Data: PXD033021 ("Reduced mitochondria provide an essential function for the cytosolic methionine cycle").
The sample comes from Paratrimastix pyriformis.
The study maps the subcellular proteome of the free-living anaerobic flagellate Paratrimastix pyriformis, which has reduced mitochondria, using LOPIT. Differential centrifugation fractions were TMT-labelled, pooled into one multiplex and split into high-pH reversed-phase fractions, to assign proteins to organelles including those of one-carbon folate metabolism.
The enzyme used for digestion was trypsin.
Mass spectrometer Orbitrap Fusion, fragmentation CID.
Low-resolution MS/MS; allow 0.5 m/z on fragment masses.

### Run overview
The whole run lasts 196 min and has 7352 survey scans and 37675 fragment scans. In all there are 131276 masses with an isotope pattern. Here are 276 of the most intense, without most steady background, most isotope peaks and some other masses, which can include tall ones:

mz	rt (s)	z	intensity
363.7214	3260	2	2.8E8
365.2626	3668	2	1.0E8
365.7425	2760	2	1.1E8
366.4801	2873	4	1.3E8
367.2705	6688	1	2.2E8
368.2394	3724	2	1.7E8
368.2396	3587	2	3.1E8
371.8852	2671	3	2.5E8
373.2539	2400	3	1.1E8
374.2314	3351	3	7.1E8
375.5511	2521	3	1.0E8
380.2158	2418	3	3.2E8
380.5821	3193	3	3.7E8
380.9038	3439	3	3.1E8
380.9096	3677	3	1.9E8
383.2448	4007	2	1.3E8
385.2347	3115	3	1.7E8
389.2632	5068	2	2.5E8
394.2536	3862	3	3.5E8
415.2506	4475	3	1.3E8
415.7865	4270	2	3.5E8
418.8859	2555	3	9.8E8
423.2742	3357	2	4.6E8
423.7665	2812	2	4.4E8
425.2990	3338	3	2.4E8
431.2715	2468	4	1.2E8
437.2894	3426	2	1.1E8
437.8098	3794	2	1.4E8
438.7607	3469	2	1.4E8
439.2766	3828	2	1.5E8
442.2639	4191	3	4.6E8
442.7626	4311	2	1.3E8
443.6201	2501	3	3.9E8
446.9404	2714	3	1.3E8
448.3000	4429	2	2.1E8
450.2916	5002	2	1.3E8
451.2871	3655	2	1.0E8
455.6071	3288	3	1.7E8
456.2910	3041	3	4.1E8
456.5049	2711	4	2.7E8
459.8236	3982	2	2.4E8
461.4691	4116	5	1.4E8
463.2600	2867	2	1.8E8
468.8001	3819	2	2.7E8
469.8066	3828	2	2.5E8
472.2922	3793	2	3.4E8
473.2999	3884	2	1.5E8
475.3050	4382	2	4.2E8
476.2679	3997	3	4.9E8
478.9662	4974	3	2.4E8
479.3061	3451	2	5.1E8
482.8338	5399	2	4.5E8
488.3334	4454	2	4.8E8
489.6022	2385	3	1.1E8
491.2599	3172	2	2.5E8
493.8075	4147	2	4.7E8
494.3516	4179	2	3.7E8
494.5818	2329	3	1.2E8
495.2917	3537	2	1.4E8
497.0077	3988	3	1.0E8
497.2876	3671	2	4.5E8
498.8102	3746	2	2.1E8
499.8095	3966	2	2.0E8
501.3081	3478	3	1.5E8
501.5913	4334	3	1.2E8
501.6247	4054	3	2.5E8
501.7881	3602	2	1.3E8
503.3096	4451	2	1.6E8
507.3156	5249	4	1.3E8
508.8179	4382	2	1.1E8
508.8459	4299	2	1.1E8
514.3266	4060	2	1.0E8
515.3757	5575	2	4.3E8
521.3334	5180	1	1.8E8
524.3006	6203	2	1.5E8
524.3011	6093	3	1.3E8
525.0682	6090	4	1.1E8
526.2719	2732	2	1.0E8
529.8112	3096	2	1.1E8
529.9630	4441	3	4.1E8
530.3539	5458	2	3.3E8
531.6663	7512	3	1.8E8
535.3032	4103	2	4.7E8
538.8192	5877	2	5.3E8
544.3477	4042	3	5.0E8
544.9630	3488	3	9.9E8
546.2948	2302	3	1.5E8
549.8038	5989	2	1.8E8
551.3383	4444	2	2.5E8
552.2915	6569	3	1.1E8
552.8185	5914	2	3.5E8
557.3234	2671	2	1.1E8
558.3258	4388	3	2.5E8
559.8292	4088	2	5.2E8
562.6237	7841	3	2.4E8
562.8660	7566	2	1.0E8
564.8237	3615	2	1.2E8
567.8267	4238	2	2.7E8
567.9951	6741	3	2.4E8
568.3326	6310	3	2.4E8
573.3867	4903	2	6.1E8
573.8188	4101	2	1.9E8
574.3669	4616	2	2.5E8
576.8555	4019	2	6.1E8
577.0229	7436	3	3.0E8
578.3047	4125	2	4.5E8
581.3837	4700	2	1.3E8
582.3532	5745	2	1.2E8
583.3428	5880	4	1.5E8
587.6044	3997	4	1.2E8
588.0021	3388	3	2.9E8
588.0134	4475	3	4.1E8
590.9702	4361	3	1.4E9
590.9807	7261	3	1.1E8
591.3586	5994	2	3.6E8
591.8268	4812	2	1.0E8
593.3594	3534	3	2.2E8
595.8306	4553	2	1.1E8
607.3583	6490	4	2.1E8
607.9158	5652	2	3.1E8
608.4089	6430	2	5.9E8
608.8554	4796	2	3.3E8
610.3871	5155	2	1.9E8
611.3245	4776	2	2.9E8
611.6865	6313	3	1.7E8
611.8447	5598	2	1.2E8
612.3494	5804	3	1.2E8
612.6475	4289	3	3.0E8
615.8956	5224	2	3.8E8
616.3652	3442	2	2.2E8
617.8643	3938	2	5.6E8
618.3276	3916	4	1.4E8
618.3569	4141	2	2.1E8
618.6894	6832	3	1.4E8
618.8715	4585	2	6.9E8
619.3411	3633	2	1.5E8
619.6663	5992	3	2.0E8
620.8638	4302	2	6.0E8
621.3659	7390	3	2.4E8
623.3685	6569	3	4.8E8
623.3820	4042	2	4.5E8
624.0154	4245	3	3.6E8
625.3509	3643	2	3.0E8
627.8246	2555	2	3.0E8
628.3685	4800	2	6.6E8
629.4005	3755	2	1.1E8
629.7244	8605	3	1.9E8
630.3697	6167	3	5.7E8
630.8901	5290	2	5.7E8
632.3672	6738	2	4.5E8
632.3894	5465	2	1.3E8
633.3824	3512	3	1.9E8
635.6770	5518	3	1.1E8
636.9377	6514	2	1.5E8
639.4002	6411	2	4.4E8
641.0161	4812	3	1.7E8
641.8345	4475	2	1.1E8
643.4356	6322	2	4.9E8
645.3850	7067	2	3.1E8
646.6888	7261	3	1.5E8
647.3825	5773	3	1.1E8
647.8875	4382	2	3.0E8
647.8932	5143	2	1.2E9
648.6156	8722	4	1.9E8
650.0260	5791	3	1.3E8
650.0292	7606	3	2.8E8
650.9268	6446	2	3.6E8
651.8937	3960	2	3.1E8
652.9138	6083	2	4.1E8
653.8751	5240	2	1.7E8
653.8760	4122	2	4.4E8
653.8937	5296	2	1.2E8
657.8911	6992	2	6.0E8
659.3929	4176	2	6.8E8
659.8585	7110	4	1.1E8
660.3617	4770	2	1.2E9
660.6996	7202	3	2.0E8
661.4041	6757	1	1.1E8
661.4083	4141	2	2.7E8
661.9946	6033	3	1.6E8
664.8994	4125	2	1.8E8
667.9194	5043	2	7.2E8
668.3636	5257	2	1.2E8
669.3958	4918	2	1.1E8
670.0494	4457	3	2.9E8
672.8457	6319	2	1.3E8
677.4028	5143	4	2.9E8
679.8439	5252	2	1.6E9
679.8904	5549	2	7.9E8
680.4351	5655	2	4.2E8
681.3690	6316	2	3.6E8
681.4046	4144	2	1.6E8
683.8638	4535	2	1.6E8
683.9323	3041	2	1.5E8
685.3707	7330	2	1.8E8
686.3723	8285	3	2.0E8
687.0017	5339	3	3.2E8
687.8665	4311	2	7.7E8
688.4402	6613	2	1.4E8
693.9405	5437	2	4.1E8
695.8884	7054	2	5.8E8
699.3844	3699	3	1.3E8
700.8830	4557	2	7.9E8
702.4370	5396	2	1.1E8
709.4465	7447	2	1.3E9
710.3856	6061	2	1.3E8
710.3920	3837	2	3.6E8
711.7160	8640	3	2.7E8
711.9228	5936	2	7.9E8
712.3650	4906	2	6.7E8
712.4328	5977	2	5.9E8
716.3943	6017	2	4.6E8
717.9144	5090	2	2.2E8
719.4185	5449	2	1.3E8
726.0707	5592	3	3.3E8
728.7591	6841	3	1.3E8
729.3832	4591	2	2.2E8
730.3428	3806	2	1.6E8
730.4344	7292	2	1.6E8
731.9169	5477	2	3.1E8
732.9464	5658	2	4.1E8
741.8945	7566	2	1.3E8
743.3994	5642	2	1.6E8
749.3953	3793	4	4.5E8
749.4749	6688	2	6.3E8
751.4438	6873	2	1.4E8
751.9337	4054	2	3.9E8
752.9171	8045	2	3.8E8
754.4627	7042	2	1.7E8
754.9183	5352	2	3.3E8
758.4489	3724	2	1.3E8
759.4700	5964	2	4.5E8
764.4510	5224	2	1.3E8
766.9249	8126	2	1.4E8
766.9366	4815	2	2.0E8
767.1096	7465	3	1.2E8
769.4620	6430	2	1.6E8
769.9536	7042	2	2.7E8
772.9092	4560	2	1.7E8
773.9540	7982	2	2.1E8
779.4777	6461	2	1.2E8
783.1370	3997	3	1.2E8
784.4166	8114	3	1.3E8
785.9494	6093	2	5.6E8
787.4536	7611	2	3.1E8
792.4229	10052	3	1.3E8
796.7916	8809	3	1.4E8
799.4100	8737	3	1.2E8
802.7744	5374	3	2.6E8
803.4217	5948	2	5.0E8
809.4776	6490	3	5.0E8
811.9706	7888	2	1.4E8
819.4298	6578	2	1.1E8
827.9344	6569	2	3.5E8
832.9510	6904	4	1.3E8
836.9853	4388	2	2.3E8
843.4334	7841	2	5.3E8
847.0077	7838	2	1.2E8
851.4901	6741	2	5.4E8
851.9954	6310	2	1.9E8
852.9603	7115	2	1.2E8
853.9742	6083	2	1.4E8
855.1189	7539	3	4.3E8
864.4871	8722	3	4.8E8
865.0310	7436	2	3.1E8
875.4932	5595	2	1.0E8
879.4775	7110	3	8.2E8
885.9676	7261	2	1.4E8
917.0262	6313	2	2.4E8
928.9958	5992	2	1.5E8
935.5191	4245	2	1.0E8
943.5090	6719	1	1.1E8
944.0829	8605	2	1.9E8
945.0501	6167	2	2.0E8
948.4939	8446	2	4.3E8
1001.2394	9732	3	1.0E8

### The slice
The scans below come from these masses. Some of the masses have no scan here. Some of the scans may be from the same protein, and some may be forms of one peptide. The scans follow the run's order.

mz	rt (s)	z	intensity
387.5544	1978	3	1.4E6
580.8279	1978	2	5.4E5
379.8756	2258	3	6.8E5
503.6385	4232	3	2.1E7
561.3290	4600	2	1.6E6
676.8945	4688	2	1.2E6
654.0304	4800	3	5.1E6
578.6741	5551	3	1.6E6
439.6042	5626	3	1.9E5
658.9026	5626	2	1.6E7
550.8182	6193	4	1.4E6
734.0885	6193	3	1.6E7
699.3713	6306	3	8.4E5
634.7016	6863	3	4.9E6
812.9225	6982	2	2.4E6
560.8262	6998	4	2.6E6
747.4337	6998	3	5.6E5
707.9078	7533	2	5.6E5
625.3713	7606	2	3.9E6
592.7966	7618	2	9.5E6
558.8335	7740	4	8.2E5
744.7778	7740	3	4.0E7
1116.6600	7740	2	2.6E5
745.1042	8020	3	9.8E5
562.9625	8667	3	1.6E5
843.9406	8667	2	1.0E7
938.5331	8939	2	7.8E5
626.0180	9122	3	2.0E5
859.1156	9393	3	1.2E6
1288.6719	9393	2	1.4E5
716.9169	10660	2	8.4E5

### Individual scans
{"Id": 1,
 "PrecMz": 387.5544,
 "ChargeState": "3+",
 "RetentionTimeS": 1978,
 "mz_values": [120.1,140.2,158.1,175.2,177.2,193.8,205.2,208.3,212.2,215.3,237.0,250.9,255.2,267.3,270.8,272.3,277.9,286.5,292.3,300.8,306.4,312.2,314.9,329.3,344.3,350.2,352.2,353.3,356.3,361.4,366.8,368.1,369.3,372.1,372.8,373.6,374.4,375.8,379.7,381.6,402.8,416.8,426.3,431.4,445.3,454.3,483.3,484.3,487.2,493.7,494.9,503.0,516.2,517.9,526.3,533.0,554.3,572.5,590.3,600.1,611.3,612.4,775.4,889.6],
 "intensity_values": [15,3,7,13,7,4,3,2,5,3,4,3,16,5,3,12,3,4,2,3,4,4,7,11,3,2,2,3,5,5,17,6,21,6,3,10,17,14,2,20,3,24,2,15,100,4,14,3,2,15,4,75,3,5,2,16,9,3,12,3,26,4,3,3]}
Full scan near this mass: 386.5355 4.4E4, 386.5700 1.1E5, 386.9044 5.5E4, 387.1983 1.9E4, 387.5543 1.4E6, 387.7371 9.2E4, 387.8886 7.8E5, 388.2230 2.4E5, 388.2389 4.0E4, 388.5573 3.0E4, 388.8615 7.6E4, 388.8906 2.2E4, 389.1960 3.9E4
Assigned peaks:
y1	175.2
y2	272.3
y3	329.3
y5++	267.3
y6	590.3
b5++	314.9
b7++	416.8
b8	889.6
b8++	445.3
b9++	493.7
y2-NH3	255.2
y4-NH3	369.3
b3-NH3	483.3
b4-NH3	554.3
precursor-H2O+++	381.6
immonium F	120.1
b3-NH3 iso1	484.3
Top candidate: [TMT6plex]-RGGAGFGGPR
P(correct): 0.99
Also possible: none close
Protein: Small ribosomal subunit protein uS5 (PAPYR_3438, A0ABQ9YN29)

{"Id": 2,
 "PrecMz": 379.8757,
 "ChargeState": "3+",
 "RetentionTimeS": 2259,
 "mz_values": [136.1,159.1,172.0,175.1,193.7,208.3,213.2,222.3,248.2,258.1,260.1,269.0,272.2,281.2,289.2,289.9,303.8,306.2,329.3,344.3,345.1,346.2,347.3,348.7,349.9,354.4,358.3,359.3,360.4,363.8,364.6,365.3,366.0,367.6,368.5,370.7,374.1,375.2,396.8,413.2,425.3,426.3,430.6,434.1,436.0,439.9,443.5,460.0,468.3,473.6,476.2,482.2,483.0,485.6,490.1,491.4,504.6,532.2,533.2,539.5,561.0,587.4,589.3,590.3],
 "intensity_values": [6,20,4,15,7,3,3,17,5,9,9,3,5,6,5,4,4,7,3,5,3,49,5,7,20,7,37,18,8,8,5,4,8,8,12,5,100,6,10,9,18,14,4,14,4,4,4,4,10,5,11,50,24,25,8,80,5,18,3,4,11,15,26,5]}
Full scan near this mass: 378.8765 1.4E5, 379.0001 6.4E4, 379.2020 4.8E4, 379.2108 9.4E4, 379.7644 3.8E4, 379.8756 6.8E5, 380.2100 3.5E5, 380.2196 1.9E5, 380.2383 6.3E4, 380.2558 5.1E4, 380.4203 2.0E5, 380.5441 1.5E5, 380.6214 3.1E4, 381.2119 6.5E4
Assigned peaks:
y1	175.1
y2	289.2
y3	346.2
y4	532.2
b2++	222.3
b4++	396.8
b6++	482.2
b3-NH3	589.3
a1	358.3
b5++ or b2-H2O	425.3
precursor-H2O+++	374.1
immonium Y	136.1
immonium W	159.1
y4 iso1	533.2
b3-NH3 iso1	590.3
Top candidate: [TMT6plex]-RGYWGNR
P(correct): 0.99
Also possible: none close
Protein: Small ribosomal subunit protein uS5 (PAPYR_3438, A0ABQ9YN29)

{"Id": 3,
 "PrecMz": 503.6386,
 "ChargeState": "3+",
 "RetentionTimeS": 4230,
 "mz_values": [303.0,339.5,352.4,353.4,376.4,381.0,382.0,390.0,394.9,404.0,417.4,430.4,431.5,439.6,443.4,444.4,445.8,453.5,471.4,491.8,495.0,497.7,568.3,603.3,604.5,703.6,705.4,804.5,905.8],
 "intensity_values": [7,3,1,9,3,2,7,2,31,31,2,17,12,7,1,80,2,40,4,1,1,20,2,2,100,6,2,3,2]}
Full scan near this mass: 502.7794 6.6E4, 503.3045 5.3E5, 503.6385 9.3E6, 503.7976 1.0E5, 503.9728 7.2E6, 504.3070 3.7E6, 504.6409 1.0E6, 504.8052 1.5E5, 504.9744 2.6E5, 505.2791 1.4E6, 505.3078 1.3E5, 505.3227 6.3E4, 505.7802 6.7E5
Assigned peaks:
y1	376.4
y3	604.5
y3++	303.0
y4	703.6
y5	804.5
b5	705.4
b5++	353.4
b6++	404.0
b7++	453.5
b6-H2O++	394.9
b7-H2O++	444.4
precursor-H2O+++	497.7
Top candidate: [TMT6plex]-LGAPHTVPMK[TMT6plex]
P(correct): 0.99
Also possible: none close
Protein: Small ribosomal subunit protein uS5 (PAPYR_3438, A0ABQ9YN29)

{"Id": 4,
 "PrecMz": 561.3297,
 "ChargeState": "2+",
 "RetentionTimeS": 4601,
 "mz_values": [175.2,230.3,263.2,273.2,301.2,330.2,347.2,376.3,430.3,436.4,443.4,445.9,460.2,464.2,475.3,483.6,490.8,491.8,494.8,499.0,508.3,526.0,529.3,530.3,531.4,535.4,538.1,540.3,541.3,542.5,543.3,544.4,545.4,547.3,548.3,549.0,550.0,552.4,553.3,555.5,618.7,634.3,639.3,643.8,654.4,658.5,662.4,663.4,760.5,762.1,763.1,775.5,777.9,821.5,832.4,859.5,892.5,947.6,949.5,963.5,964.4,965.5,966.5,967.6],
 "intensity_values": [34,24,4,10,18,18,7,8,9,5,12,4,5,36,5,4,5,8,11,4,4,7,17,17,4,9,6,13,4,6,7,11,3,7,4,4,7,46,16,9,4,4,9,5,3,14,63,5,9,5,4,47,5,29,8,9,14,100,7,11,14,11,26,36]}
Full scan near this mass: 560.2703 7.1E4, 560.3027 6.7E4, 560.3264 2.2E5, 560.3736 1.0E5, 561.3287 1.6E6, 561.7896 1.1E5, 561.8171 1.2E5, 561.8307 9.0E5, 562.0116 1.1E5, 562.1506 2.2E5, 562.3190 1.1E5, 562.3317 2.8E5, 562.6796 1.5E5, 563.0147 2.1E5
Assigned peaks:
y1	175.2
y3	347.2
y4	460.2
y6	658.5
y7	821.5
b1	301.2
b2	464.2
b4	662.4
b5	775.5
b7	947.6
a1	273.2
a2	436.4
a3	535.4
y3-NH3 or y6++	330.2
precursor-H2O++	552.4
b4 iso1	663.4
Top candidate: [TMT6plex]-AYVVIGDR
P(correct): 0.98
Also possible: none close
Protein: Small ribosomal subunit protein uS5 (PAPYR_3438, A0ABQ9YN29)

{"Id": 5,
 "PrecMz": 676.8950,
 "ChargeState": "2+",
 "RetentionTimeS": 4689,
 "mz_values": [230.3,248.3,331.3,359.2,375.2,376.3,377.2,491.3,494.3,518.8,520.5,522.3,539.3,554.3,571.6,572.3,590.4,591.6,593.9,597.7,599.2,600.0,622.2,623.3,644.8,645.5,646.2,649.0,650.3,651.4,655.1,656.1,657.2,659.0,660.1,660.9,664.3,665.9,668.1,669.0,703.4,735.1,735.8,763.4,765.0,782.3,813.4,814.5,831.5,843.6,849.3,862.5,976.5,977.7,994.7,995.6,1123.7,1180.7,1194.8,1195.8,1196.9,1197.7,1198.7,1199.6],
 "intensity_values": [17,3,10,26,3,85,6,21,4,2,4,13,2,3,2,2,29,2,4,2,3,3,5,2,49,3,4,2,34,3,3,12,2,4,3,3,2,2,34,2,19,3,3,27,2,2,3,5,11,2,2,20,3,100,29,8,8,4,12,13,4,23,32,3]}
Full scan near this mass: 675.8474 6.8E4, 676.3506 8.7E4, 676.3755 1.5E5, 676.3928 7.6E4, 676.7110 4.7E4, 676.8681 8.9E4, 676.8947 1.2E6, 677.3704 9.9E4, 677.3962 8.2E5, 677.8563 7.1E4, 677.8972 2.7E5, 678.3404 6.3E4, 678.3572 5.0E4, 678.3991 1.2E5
Assigned peaks:
y1	376.3
y2	491.3
y3	590.4
y4	703.4
y5	831.5
y6	994.7
b1	359.2
b2	522.3
b3	650.3
b4	763.4
b5	862.5
b6	977.7
y5-NH3	814.5
a1	331.3
a2	494.3
precursor-H2O++	668.1
y1 iso1	377.2
b3 iso1	651.4
y6 iso1	995.6
Top candidate: [TMT6plex]-EYQIVDK[TMT6plex]
P(correct): 0.99
Also possible: none close
Protein: Small ribosomal subunit protein uS5 (PAPYR_3438, A0ABQ9YN29)

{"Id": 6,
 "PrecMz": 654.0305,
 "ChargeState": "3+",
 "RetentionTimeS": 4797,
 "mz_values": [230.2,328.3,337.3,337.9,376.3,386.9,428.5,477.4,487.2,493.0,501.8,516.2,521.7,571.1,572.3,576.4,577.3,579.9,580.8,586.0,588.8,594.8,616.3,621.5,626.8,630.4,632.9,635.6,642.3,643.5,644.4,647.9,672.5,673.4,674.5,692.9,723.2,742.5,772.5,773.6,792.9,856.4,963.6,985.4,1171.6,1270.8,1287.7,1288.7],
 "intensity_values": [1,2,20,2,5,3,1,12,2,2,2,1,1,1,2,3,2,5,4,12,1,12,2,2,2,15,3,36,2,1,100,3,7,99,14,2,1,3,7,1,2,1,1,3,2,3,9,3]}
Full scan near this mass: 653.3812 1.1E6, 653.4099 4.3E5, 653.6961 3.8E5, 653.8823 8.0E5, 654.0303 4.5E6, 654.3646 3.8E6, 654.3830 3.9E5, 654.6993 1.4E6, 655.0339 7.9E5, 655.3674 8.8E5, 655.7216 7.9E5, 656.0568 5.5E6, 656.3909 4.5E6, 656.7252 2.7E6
Assigned peaks:
y1	376.3
y2	477.4
y3	576.4
y4	673.4
y4++	337.3
y5	772.5
y5++	386.9
b4	516.2
b6++	501.8
b7++	594.8
b8	1287.7
b8++	644.4
b9++	692.9
b10++	742.5
b11++	792.9
b6-NH3	985.4
b6-H2O++	493.0
b7-H2O++	586.0
b8-H2O++	635.6
y4 iso1	674.5
y5 iso1	773.6
b8 iso1	1288.7
Top candidate: QEEEK[TMT6plex]EWVPVTK[TMT6plex]
P(correct): 0.99
Also possible: none close
Protein: Small ribosomal subunit protein uS5 (PAPYR_3438, A0ABQ9YN29)

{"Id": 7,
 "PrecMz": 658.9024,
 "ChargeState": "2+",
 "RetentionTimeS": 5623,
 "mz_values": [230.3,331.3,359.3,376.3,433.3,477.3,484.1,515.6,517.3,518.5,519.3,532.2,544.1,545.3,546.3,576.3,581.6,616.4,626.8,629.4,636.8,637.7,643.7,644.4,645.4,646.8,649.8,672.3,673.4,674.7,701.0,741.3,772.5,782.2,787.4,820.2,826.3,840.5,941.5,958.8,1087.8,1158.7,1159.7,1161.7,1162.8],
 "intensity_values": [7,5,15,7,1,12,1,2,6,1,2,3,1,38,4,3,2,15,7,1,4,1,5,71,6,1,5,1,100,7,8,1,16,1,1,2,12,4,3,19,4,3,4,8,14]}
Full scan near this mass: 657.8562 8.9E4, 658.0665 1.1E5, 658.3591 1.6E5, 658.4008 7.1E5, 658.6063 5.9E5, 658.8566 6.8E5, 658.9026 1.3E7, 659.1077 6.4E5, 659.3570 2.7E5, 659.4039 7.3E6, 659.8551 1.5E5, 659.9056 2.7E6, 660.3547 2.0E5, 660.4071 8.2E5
Against scan 6, the neutral mass is about 643.28 Da lighter. The peaks in common include that scan's y1, y2, y3, y4 and y5. Shifted by that mass: scan 6's b8 to 644.4 (b3 here).
Assigned peaks:
y1	376.3
y2	477.3
y3	576.3
y4	673.4
y5	772.5
y6	958.8
b1	359.3
b2	545.3
b3	644.4
b5	840.5
b6	941.5
a1	331.3
a2	517.3
a3	616.4
precursor-H2O++	649.8
b2 iso1	546.3
b3 iso1	645.4
Top candidate: [TMT6plex]-EWVPVTK[TMT6plex]
P(correct): 0.99
Also possible: none close
Protein: Small ribosomal subunit protein uS5 (PAPYR_3438, A0ABQ9YN29)

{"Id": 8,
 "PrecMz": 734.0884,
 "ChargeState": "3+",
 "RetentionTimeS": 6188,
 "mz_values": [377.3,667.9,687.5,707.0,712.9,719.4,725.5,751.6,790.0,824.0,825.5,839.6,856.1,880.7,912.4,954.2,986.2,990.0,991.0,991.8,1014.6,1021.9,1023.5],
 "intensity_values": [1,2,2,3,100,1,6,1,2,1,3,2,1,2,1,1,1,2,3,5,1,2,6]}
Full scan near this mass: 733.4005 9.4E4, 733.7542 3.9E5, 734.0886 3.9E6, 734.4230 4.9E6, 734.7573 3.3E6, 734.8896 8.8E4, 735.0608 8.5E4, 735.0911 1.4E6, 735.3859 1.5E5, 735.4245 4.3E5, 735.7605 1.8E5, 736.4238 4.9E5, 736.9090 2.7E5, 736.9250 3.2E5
Assigned peaks:
b9++	725.5
b10++	790.0
b11++	839.6
Top candidate: [TMT6plex]-FLSGETLK[TMT6plex]DEVM[Oxidation]K[TMT6plex]
P(correct): 0.90
Also possible: none close
Protein: Small ribosomal subunit protein uS5 (PAPYR_3438, A0ABQ9YN29)

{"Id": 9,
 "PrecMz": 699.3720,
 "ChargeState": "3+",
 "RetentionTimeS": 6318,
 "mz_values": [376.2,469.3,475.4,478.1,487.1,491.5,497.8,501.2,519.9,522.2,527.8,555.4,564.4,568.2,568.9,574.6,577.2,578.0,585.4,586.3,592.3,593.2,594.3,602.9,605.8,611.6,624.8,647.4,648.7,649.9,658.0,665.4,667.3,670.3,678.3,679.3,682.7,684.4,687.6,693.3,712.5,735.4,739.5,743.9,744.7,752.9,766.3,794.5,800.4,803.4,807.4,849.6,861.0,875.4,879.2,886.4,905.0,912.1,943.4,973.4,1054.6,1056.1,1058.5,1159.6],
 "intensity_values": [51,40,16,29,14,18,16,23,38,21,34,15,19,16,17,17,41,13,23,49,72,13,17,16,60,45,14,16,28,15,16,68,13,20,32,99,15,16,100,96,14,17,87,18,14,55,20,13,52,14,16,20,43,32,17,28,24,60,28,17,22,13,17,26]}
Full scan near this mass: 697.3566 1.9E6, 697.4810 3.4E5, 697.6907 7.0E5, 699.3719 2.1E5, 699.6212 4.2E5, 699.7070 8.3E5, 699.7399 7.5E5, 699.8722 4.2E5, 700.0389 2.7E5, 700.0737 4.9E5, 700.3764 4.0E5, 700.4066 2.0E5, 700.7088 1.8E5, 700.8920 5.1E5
Assigned peaks:
y1	376.2
y3	592.3
y4	739.5
y5	886.4
y6	943.4
y7	1058.5
y8	1159.6
b5	800.4
b6++	469.3
b7++	519.9
b8++	577.2
b9++	605.8
b10++	679.3
b11++	752.9
b12++	803.4
b13++	861.0
b11-H2O++	743.9
b12-H2O++	794.5
b4-NH3 or b10-H2O++	670.3
precursor-H2O+++	693.3
y3 iso1	593.2
Top candidate: [TMT6plex]-ELTNLHTDGFFTDK[TMT6plex]
P(correct): 0.99
Also possible: none close
Protein: Uncharacterized protein (PAPYR_1629, A0ABQ8UX40)

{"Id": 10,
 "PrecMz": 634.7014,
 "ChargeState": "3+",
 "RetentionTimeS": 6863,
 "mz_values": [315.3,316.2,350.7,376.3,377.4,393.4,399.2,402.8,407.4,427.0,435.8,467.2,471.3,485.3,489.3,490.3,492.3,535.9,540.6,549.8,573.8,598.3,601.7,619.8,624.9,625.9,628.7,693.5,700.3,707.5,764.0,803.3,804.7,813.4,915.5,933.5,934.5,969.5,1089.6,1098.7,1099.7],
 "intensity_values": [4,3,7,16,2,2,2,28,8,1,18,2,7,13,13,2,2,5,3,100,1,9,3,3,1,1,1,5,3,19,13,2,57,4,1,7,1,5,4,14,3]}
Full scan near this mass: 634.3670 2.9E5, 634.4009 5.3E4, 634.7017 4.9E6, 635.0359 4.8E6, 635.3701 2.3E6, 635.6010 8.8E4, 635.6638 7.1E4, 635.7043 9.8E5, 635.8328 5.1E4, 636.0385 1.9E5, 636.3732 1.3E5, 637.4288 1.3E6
Assigned peaks:
y1	376.3
y2	489.3
y4	707.5
y5	804.7
y5++	402.8
y6	933.5
y6++	467.2
y8	1089.6
b2	492.3
b3++	315.3
b4	700.3
b4++	350.7
b5	813.4
b5++	407.4
b6++	435.8
b7	969.5
b7++	485.3
b8	1098.7
b8++	549.8
b9++	598.3
y2-H2O	471.3
y1 iso1	377.4
y2 iso1	490.3
y6 iso1	934.5
b8 iso1	1099.7
Top candidate: [TMT6plex]-FDHAIGVEPAFLK[TMT6plex]
P(correct): 0.99
Also possible: none close
Protein: Uncharacterized protein (PAPYR_8357, A0ABQ8UE69)

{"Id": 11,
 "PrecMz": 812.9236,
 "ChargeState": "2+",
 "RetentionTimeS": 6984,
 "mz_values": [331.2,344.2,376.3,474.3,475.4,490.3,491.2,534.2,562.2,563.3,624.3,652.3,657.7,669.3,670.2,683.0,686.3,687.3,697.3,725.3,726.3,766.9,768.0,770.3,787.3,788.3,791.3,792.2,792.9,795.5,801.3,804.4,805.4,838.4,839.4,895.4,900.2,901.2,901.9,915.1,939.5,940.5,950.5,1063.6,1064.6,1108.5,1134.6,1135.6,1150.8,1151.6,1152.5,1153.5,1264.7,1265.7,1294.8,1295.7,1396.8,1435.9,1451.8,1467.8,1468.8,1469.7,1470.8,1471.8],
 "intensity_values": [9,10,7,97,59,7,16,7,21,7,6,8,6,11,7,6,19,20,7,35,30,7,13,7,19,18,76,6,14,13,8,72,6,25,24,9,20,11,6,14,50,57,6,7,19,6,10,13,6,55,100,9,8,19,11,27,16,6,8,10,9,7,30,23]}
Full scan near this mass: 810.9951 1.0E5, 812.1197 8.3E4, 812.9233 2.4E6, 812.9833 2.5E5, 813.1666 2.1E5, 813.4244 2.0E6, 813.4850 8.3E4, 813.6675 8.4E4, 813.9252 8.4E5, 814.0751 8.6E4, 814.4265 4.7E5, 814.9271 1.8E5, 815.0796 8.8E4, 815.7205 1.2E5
Assigned peaks:
y3	474.3
y5	686.3
y6	787.3
y8	1063.6
y9	1134.6
y10	1294.8
b1	331.2
b2	491.2
b3	562.2
b4	725.3
b5	838.4
b6	939.5
b8	1151.6
b9	1264.7
y5-NH3	669.3
y6-NH3	770.3
a3	534.2
a4	697.3
b3 iso1	563.3
Top candidate: [TMT6plex]-TC[Carbamidomethyl]AYLTPDLWR
P(correct): 0.99
Also possible: none close
Protein: Small ribosomal subunit protein uS5 (PAPYR_3438, A0ABQ9YN29)

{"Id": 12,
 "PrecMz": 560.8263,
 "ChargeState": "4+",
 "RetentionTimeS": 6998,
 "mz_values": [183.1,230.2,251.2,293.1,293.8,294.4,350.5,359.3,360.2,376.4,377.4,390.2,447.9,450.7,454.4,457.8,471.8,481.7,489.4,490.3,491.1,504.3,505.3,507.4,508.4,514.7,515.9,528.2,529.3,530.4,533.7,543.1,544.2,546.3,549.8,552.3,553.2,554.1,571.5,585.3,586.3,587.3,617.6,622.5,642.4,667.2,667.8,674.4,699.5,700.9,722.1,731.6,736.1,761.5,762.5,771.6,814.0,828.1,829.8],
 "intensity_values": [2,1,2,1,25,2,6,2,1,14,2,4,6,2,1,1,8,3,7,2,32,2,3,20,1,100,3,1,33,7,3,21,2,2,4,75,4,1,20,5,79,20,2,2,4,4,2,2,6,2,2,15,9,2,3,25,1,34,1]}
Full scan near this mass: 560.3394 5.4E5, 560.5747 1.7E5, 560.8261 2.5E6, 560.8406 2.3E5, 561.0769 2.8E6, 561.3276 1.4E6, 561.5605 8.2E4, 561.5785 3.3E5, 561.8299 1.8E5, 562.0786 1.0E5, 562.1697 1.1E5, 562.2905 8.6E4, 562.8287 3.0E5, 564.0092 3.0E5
Assigned peaks:
y1	376.4
y2	489.4
y3++	293.8
y4	699.5
y4++	350.5
y8++	617.6
y10++	731.6
y12+++	571.5
b3	529.3
b4	642.4
b5++	390.2
b6++	447.9
b7++	504.3
b10++	736.1
b10+++	491.1
b11++	771.6
b11+++	514.7
b12++	828.1
b12+++	552.3
b5-H2O	761.5
y3 or b8++	586.3
y1 iso1	377.4
y2 iso1	490.3
b3 iso1	530.4
Top candidate: [TMT6plex]-IADLHDIYYHALPIK[TMT6plex]
P(correct): 0.99
Also possible: none close
Protein: Small ribosomal subunit protein uS5 (PAPYR_3438, A0ABQ9YN29)

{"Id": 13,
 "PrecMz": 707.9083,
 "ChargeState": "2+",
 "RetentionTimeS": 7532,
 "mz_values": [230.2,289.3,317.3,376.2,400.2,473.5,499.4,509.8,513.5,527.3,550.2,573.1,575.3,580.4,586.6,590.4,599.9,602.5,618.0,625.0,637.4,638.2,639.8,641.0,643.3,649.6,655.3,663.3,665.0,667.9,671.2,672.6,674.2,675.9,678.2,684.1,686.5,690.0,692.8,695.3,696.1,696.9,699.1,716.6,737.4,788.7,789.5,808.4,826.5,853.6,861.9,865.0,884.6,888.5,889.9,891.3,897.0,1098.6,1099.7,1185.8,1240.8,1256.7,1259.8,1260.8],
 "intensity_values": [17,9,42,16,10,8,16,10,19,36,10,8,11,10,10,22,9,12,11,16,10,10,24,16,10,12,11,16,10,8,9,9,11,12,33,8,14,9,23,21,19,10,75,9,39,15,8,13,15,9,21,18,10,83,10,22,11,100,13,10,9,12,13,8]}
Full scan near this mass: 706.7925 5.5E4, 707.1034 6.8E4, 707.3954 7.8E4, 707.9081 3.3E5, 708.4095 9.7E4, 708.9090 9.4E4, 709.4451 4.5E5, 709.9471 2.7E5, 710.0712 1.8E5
Assigned peaks:
y6	678.2
y8	888.5
y10	1098.6
b1	317.3
b3	527.3
b5	737.4
b10	1240.8
a1	289.3
a3	499.4
precursor-H2O++	699.1
y10 iso1	1099.7
Top candidate: [TMT6plex]-SPLPLPGFMAR
P(correct): 0.95
Also possible: none close
Protein: Piwi-like protein (PAPYR_7411, A0ABQ8UHF4)

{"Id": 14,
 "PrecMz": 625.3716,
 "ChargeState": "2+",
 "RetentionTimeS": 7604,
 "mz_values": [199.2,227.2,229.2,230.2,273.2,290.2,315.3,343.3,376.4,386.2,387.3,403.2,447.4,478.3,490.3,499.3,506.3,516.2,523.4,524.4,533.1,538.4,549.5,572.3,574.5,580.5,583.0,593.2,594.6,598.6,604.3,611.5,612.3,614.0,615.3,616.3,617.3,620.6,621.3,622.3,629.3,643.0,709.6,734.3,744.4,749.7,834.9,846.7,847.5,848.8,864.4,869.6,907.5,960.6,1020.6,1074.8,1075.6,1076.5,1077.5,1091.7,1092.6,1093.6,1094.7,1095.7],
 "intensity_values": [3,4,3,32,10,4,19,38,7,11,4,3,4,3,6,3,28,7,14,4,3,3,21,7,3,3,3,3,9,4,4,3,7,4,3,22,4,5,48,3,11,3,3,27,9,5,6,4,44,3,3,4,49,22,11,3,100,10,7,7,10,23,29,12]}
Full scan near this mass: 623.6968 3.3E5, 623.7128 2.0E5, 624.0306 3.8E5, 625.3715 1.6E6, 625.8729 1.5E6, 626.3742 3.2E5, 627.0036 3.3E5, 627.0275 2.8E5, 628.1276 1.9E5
Assigned peaks:
y2	290.2
y3	403.2
y5	629.3
y6	744.4
y7	907.5
b1	343.3
b2	506.3
b3	621.3
b4	734.3
b5	847.5
b6	960.6
b7	1075.6
y2-NH3	273.2
y3-NH3	386.2
y4-NH3	499.3
a2	478.3
a1 or y5++	315.3
precursor-H2O++	616.3
y3-NH3 iso1	387.3
b3 iso1	622.3
b7 iso1	1076.5
Top candidate: [TMT6plex]-IYDLLIDR
P(correct): 0.99
Also possible: none close
Protein: Uncharacterized protein (PAPYR_8357, A0ABQ8UE69)

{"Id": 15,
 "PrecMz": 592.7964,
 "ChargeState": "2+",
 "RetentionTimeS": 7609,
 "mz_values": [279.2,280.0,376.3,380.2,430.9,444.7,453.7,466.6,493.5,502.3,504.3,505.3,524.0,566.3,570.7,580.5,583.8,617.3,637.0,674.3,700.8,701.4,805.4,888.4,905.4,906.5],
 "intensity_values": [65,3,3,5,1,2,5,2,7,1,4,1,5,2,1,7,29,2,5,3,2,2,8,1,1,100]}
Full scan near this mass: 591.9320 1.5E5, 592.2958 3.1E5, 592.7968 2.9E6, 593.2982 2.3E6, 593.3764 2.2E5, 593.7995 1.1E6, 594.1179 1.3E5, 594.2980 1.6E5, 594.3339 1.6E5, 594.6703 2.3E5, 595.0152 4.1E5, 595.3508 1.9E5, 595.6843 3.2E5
Assigned peaks:
y2	279.2
b4	674.3
b5	805.4
b6	906.5
b6-H2O	888.4
precursor-H2O++	583.8
Top candidate: [TMT6plex]-APFEMTPY
P(correct): 0.65
Also possible: none close
Protein: Small ribosomal subunit protein uS5 (PAPYR_3438, A0ABQ9YN29), if the peptide is right

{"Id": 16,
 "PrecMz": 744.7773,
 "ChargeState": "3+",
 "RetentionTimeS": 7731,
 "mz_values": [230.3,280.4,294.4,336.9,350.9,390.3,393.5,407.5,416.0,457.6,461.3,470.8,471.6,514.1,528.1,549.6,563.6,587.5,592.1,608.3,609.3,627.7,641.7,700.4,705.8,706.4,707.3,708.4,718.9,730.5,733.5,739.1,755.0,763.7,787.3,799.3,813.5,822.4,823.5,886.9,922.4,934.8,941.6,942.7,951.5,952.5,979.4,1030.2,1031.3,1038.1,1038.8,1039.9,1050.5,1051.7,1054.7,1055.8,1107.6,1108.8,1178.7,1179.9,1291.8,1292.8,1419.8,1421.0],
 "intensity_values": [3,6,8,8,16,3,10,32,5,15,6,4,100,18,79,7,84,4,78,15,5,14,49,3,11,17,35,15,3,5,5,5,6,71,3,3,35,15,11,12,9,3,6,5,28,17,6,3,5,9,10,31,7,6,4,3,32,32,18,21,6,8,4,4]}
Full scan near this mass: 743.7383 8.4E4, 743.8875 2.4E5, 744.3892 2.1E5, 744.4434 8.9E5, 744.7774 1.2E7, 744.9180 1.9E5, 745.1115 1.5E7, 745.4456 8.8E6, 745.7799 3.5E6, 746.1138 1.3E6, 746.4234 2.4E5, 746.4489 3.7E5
Assigned peaks:
y3	390.3
y4	461.3
y5	608.3
y6	707.3
y7	822.4
y8	951.5
y9	1050.5
y10	1107.6
y11	1178.7
y12	1291.8
y13	1419.8
b1	587.5
b1++	294.4
b2	700.4
b2++	350.9
b3++	407.5
b4	941.6
b4++	471.6
b5	1054.7
b5++	528.1
b6++	563.6
b7++	592.1
b8++	641.7
b9++	706.4
b10++	763.7
b12++	886.9
b13++	922.4
y5 iso1	609.3
y6 iso1	708.4
y8 iso1	952.5
b5 iso1	1055.8
Top candidate: [TMT6plex]-K[TMT6plex]LLQLAGVEDVFANTR
P(correct): 0.99
Also possible: none close
Protein: Small ribosomal subunit protein uS5 (PAPYR_3438, A0ABQ9YN29)

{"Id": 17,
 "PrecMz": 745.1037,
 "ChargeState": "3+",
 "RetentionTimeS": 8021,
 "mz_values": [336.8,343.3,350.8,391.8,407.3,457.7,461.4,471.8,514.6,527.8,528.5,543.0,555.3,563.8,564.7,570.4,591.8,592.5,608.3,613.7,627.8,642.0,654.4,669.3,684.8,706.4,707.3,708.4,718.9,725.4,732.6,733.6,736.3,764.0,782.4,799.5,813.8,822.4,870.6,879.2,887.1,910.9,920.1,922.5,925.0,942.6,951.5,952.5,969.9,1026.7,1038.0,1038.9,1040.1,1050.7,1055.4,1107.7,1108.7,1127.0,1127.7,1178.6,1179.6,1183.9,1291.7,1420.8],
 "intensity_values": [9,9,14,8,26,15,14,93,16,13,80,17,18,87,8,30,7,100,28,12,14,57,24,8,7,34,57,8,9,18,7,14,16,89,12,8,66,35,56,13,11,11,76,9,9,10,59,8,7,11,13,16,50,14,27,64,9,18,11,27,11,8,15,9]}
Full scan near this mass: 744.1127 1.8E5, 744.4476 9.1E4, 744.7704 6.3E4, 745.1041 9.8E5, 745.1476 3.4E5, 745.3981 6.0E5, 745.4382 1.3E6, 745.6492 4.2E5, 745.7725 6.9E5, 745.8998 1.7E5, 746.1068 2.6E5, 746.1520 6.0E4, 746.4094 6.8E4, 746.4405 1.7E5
Against scan 16, this peptide measures about 0.98 Da heavier. The peaks in common include that scan's y5, y6, y7, y8, y9, y10, y11 and y12.
Assigned peaks:
y4	461.4
y5	608.3
y6	707.3
y7	822.4
y8	951.5
y9	1050.7
y10	1107.7
y11	1178.6
y12	1291.7
y13	1420.8
b2++	350.8
b3++	407.3
b4	942.6
b4++	471.8
b5++	528.5
b6++	563.8
b7	1183.9
b7++	592.5
b8++	642.0
b9++	706.4
b10++	764.0
b11++	813.8
b12++	887.1
b13++	922.5
y6 iso1	708.4
y8 iso1	952.5
y10 iso1	1108.7
y11 iso1	1179.6
Top candidate: [TMT6plex]-K[TMT6plex]LLQ[Deamidated]LAGVEDVFANTR
P(correct): 0.98
Also possible: none close
Protein: Small ribosomal subunit protein uS5 (PAPYR_3438, A0ABQ9YN29)

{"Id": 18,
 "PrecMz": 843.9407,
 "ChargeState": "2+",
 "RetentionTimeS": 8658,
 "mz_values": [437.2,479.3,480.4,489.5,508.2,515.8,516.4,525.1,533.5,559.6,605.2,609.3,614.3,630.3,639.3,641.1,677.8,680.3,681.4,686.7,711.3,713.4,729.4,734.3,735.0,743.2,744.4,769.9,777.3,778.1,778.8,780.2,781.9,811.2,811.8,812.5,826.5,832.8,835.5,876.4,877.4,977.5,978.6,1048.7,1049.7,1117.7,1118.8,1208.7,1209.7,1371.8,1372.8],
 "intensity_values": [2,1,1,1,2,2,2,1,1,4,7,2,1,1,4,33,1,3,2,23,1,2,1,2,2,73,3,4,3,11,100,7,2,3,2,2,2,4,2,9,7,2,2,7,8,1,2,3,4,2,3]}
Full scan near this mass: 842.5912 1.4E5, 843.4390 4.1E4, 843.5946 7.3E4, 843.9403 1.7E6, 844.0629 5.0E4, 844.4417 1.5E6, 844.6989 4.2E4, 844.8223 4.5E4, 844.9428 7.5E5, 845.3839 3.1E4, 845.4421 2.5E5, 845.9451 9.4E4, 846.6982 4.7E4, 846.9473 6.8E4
Assigned peaks:
y5	639.3
y7	811.2
b5	777.3
b6	876.4
b7	977.5
b8	1048.7
b9	1208.7
Top candidate: [TMT6plex]-TQGNFVTAC[Carbamidomethyl]YLAL
P(correct): 0.90
Also possible: none close
Protein: Small ribosomal subunit protein uS5 (PAPYR_3438, A0ABQ9YN29)

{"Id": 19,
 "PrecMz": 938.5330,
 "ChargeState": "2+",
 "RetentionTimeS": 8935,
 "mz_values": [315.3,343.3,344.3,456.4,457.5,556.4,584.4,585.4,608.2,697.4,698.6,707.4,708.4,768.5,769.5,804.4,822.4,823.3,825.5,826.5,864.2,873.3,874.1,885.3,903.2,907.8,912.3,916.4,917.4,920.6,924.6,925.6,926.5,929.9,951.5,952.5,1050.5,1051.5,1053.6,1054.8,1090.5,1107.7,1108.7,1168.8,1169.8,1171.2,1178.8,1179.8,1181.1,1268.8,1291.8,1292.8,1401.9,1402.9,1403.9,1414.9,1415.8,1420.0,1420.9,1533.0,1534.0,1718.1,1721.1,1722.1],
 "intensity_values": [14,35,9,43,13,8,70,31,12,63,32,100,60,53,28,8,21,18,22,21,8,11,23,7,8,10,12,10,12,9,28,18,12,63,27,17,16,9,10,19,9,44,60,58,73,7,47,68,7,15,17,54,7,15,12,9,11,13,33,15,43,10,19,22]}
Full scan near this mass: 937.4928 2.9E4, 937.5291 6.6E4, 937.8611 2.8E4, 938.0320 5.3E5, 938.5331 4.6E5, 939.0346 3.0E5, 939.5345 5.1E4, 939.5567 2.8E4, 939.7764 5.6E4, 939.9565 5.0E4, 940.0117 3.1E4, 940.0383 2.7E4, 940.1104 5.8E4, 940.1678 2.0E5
Assigned peaks:
y5	608.2
y6	707.4
y7	822.4
y8	951.5
y9	1050.5
y10	1107.7
y11	1178.8
y12	1291.8
y13	1420.0
y14	1533.0
b1	343.3
b2	456.4
b3	584.4
b4	697.4
b5	768.5
b6	825.5
b7	924.6
b8	1053.6
b9	1168.8
b11	1414.9
y7-H2O	804.4
y10-NH3	1090.5
y13-H2O	1401.9
a1	315.3
a3	556.4
precursor-NH3++	929.9
b2 iso1	457.5
b3 iso1	585.4
b4 iso1	698.6
y6 iso1	708.4
b5 iso1	769.5
b7 iso1	925.6
y8 iso1	952.5
y9 iso1	1051.5
Top candidate: [TMT6plex]-LLQLAGVEDVFANTR selected as M+1
P(correct): 0.99
Also possible: none close
Protein: Small ribosomal subunit protein uS5 (PAPYR_3438, A0ABQ9YN29)

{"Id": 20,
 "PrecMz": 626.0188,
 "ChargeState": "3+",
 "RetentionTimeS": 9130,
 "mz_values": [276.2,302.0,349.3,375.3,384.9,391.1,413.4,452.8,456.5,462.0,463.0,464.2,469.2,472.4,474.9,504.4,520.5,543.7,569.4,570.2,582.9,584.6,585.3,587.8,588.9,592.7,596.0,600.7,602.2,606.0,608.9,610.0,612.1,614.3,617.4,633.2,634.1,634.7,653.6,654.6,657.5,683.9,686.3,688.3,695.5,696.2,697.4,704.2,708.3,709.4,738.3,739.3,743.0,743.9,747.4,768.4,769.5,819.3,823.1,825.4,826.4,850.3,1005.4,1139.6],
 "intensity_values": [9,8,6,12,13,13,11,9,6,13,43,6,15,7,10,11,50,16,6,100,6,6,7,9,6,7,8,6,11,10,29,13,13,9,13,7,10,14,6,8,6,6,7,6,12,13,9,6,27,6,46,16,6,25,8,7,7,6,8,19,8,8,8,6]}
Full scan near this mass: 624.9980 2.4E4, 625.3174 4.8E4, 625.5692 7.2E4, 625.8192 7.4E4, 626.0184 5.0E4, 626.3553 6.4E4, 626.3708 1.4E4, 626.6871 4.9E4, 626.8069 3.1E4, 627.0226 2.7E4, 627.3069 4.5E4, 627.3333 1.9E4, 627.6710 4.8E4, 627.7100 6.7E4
Relative to scan 17, this peptide measures about 357.25 Da lighter. Shifted by that mass, divided by the ion's charge: scan 17's b8++ to 463.0 (b7++ here), b11++ to 634.7 (b10++ here), b13++ to 743.9 (b12++ here).
Assigned peaks:
y2	276.2
y3	391.1
y4	462.0
y6	708.3
y7	823.1
b5	768.4
b6	825.4
b6++	413.4
b7++	463.0
b10++	634.7
b12++	743.9
y6 iso1	709.4
b6 iso1	826.4
Top candidate: [TMT6plex]-LLQLAGVEDVFAN[Deamidated]TR
P(correct): 0.80
Also possible: none close
Protein: Small ribosomal subunit protein uS5 (PAPYR_3438, A0ABQ9YN29), if the peptide is right

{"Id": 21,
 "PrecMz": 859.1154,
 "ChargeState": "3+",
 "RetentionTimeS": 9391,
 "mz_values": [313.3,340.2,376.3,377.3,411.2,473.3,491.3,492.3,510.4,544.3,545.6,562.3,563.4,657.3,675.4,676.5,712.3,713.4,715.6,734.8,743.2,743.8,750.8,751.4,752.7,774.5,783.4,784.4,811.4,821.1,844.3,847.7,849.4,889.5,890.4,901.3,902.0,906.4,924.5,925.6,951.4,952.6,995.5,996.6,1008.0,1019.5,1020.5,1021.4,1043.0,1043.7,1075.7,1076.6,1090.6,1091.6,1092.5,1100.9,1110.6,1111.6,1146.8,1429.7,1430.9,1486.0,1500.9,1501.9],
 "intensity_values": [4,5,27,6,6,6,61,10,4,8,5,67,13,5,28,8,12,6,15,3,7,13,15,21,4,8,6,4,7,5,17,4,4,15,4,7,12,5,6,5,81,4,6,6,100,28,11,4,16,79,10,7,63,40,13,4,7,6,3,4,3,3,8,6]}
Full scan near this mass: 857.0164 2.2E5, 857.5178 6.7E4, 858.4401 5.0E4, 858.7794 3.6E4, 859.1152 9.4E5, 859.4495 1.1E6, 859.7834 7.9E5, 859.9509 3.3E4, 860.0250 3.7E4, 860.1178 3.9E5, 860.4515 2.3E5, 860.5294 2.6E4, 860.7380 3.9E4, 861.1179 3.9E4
Assigned peaks:
y1	376.3
y2	491.3
y3	562.3
y4	675.4
y5	774.5
y6	889.5
y7	1075.7
y8	1146.8
y11	1486.0
y11++	743.8
b5	849.4
b6	906.4
b7	1019.5
b8	1090.6
b11	1429.7
b11++	715.6
b12	1500.9
b12++	750.8
b13++	844.3
b15++	951.4
b16++	1008.0
b17++	1043.0
y2-H2O	473.3
y3-H2O	544.3
y1 iso1	377.3
y2 iso1	492.3
y3 iso1	563.4
y4 iso1	676.5
y6 iso1	890.4
b7 iso1	1020.5
y7 iso1	1076.6
b8 iso1	1091.6
b12 iso1	1501.9
Top candidate: [TMT6plex]-MAC[Carbamidomethyl]QEGLAPELAWDVLADK[TMT6plex]
P(correct): 0.99
Also possible: none close
Protein: Uncharacterized protein (PAPYR_8357, A0ABQ8UE69)

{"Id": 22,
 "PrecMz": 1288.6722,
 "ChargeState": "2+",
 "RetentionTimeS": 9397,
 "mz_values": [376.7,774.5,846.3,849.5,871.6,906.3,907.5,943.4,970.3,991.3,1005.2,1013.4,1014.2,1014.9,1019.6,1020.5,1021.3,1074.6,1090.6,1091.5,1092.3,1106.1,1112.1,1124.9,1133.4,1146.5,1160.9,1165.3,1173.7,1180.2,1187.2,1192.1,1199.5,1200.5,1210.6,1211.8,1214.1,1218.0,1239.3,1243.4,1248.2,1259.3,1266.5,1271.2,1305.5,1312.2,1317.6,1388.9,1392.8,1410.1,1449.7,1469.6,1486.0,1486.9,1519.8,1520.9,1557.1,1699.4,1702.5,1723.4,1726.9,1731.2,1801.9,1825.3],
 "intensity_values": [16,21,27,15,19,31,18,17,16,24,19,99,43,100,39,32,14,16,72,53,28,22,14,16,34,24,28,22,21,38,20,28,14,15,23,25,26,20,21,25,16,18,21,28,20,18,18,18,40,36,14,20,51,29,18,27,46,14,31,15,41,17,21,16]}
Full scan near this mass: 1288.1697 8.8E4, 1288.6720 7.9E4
Assigned peaks:
y5	774.5
y8	1146.5
y10	1388.9
y11	1486.0
y12	1557.1
y14	1726.9
b5	849.5
b6	906.3
b7	1019.6
b8	1090.6
b14	1801.9
y6-H2O	871.6
b6 iso1	907.5
b7 iso1	1020.5
b8 iso1	1091.5
y11 iso1	1486.9
Top candidate: [TMT6plex]-MAC[Carbamidomethyl]QEGLAPELAWDVLADK[TMT6plex] selected as M+1
P(correct): 0.99
Also possible: none close
Protein: Uncharacterized protein (PAPYR_8357, A0ABQ8UE69)

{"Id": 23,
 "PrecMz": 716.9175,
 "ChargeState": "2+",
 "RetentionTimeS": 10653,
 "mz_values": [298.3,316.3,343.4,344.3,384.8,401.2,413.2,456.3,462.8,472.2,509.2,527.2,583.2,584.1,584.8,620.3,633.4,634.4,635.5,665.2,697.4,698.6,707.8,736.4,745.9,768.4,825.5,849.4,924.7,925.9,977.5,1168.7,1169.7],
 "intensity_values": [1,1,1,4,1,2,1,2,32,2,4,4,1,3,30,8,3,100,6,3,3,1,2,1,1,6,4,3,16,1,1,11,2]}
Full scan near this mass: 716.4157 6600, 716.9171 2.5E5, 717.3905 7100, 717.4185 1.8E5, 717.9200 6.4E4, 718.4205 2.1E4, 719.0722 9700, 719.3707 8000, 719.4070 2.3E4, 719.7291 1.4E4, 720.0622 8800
Assigned peaks:
y4	509.2
y6	665.2
y8	849.4
b4	697.4
b5	768.4
b6	825.5
b7	924.7
b9	1168.7
b3 or b9++	584.8
b9 iso1	1169.7
Top candidate: [TMT6plex]-LLQLAGVEDVF
P(correct): 0.99
Also possible: none close
Protein: Small ribosomal subunit protein uS5 (PAPYR_3438, A0ABQ9YN29)

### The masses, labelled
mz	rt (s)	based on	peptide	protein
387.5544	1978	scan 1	[TMT6plex]-RGGAGFGGPR	Small ribosomal subunit protein uS5 (A0ABQ9YN29)
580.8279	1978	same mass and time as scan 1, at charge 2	[TMT6plex]-RGGAGFGGPR	Small ribosomal subunit protein uS5 (A0ABQ9YN29)
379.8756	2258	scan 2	[TMT6plex]-RGYWGNR	Small ribosomal subunit protein uS5 (A0ABQ9YN29)
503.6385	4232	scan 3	[TMT6plex]-LGAPHTVPMK[TMT6plex]	Small ribosomal subunit protein uS5 (A0ABQ9YN29)
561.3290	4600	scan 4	[TMT6plex]-AYVVIGDR	Small ribosomal subunit protein uS5 (A0ABQ9YN29)
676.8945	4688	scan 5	[TMT6plex]-EYQIVDK[TMT6plex]	Small ribosomal subunit protein uS5 (A0ABQ9YN29)
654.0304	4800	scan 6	QEEEK[TMT6plex]EWVPVTK[TMT6plex]	Small ribosomal subunit protein uS5 (A0ABQ9YN29)
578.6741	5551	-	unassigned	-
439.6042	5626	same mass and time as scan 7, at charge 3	[TMT6plex]-EWVPVTK[TMT6plex]	Small ribosomal subunit protein uS5 (A0ABQ9YN29)
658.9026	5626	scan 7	[TMT6plex]-EWVPVTK[TMT6plex]	Small ribosomal subunit protein uS5 (A0ABQ9YN29)
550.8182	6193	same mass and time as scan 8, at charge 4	[TMT6plex]-FLSGETLK[TMT6plex]DEVM[Oxidation]K[TMT6plex]	Small ribosomal subunit protein uS5 (A0ABQ9YN29)
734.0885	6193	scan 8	[TMT6plex]-FLSGETLK[TMT6plex]DEVM[Oxidation]K[TMT6plex]	Small ribosomal subunit protein uS5 (A0ABQ9YN29)
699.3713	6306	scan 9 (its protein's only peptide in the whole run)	[TMT6plex]-ELTNLHTDGFFTDK[TMT6plex]	Uncharacterized protein (A0ABQ8UX40) (rests on one peptide)
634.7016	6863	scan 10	[TMT6plex]-FDHAIGVEPAFLK[TMT6plex]	Uncharacterized protein (A0ABQ8UE69)
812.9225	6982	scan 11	[TMT6plex]-TC[Carbamidomethyl]AYLTPDLWR	Small ribosomal subunit protein uS5 (A0ABQ9YN29)
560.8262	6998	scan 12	[TMT6plex]-IADLHDIYYHALPIK[TMT6plex]	Small ribosomal subunit protein uS5 (A0ABQ9YN29)
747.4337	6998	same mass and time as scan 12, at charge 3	[TMT6plex]-IADLHDIYYHALPIK[TMT6plex]	Small ribosomal subunit protein uS5 (A0ABQ9YN29)
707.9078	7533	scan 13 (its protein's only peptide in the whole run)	[TMT6plex]-SPLPLPGFMAR	Piwi-like protein (A0ABQ8UHF4) (rests on one peptide)
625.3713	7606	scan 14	[TMT6plex]-IYDLLIDR	Uncharacterized protein (A0ABQ8UE69)
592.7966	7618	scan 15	[TMT6plex]-APFEMTPY (uncertain)	Small ribosomal subunit protein uS5 (A0ABQ9YN29), if the peptide is right
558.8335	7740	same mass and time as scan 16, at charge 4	[TMT6plex]-K[TMT6plex]LLQLAGVEDVFANTR	Small ribosomal subunit protein uS5 (A0ABQ9YN29)
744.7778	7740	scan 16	[TMT6plex]-K[TMT6plex]LLQLAGVEDVFANTR	Small ribosomal subunit protein uS5 (A0ABQ9YN29)
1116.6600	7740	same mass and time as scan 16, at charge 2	[TMT6plex]-K[TMT6plex]LLQLAGVEDVFANTR	Small ribosomal subunit protein uS5 (A0ABQ9YN29)
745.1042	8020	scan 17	[TMT6plex]-K[TMT6plex]LLQ[Deamidated]LAGVEDVFANTR	Small ribosomal subunit protein uS5 (A0ABQ9YN29)
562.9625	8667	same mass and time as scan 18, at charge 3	[TMT6plex]-TQGNFVTAC[Carbamidomethyl]YLAL	Small ribosomal subunit protein uS5 (A0ABQ9YN29)
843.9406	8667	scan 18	[TMT6plex]-TQGNFVTAC[Carbamidomethyl]YLAL	Small ribosomal subunit protein uS5 (A0ABQ9YN29)
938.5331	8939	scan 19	[TMT6plex]-LLQLAGVEDVFANTR selected as M+1	Small ribosomal subunit protein uS5 (A0ABQ9YN29)
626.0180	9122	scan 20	[TMT6plex]-LLQLAGVEDVFAN[Deamidated]TR (uncertain)	Small ribosomal subunit protein uS5 (A0ABQ9YN29), if the peptide is right
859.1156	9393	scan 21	[TMT6plex]-MAC[Carbamidomethyl]QEGLAPELAWDVLADK[TMT6plex]	Uncharacterized protein (A0ABQ8UE69)
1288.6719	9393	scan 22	[TMT6plex]-MAC[Carbamidomethyl]QEGLAPELAWDVLADK[TMT6plex] selected as M+1	Uncharacterized protein (A0ABQ8UE69)
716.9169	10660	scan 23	[TMT6plex]-LLQLAGVEDVF	Small ribosomal subunit protein uS5 (A0ABQ9YN29)

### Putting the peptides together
- Scans 1, 2, 3, 4, 5, 6, 7, 8, 11, 12, 16, 17, 18, 19 and 23: 14 peptides of Small ribosomal subunit protein uS5 (PAPYR_3438, A0ABQ9YN29). These scans cover residues 11-20, 44-55, 65-99, 117-124, 158-174, 203-218, 223-235 and 238-248 of its 270 residues. Scans 15 and 20 may belong here too.
- Scans 10, 14, 21 and 22: 3 peptides of Uncharacterized protein (PAPYR_8357, A0ABQ8UE69). These scans cover residues 11-18, 260-272 and 410-428 of its 1000 residues.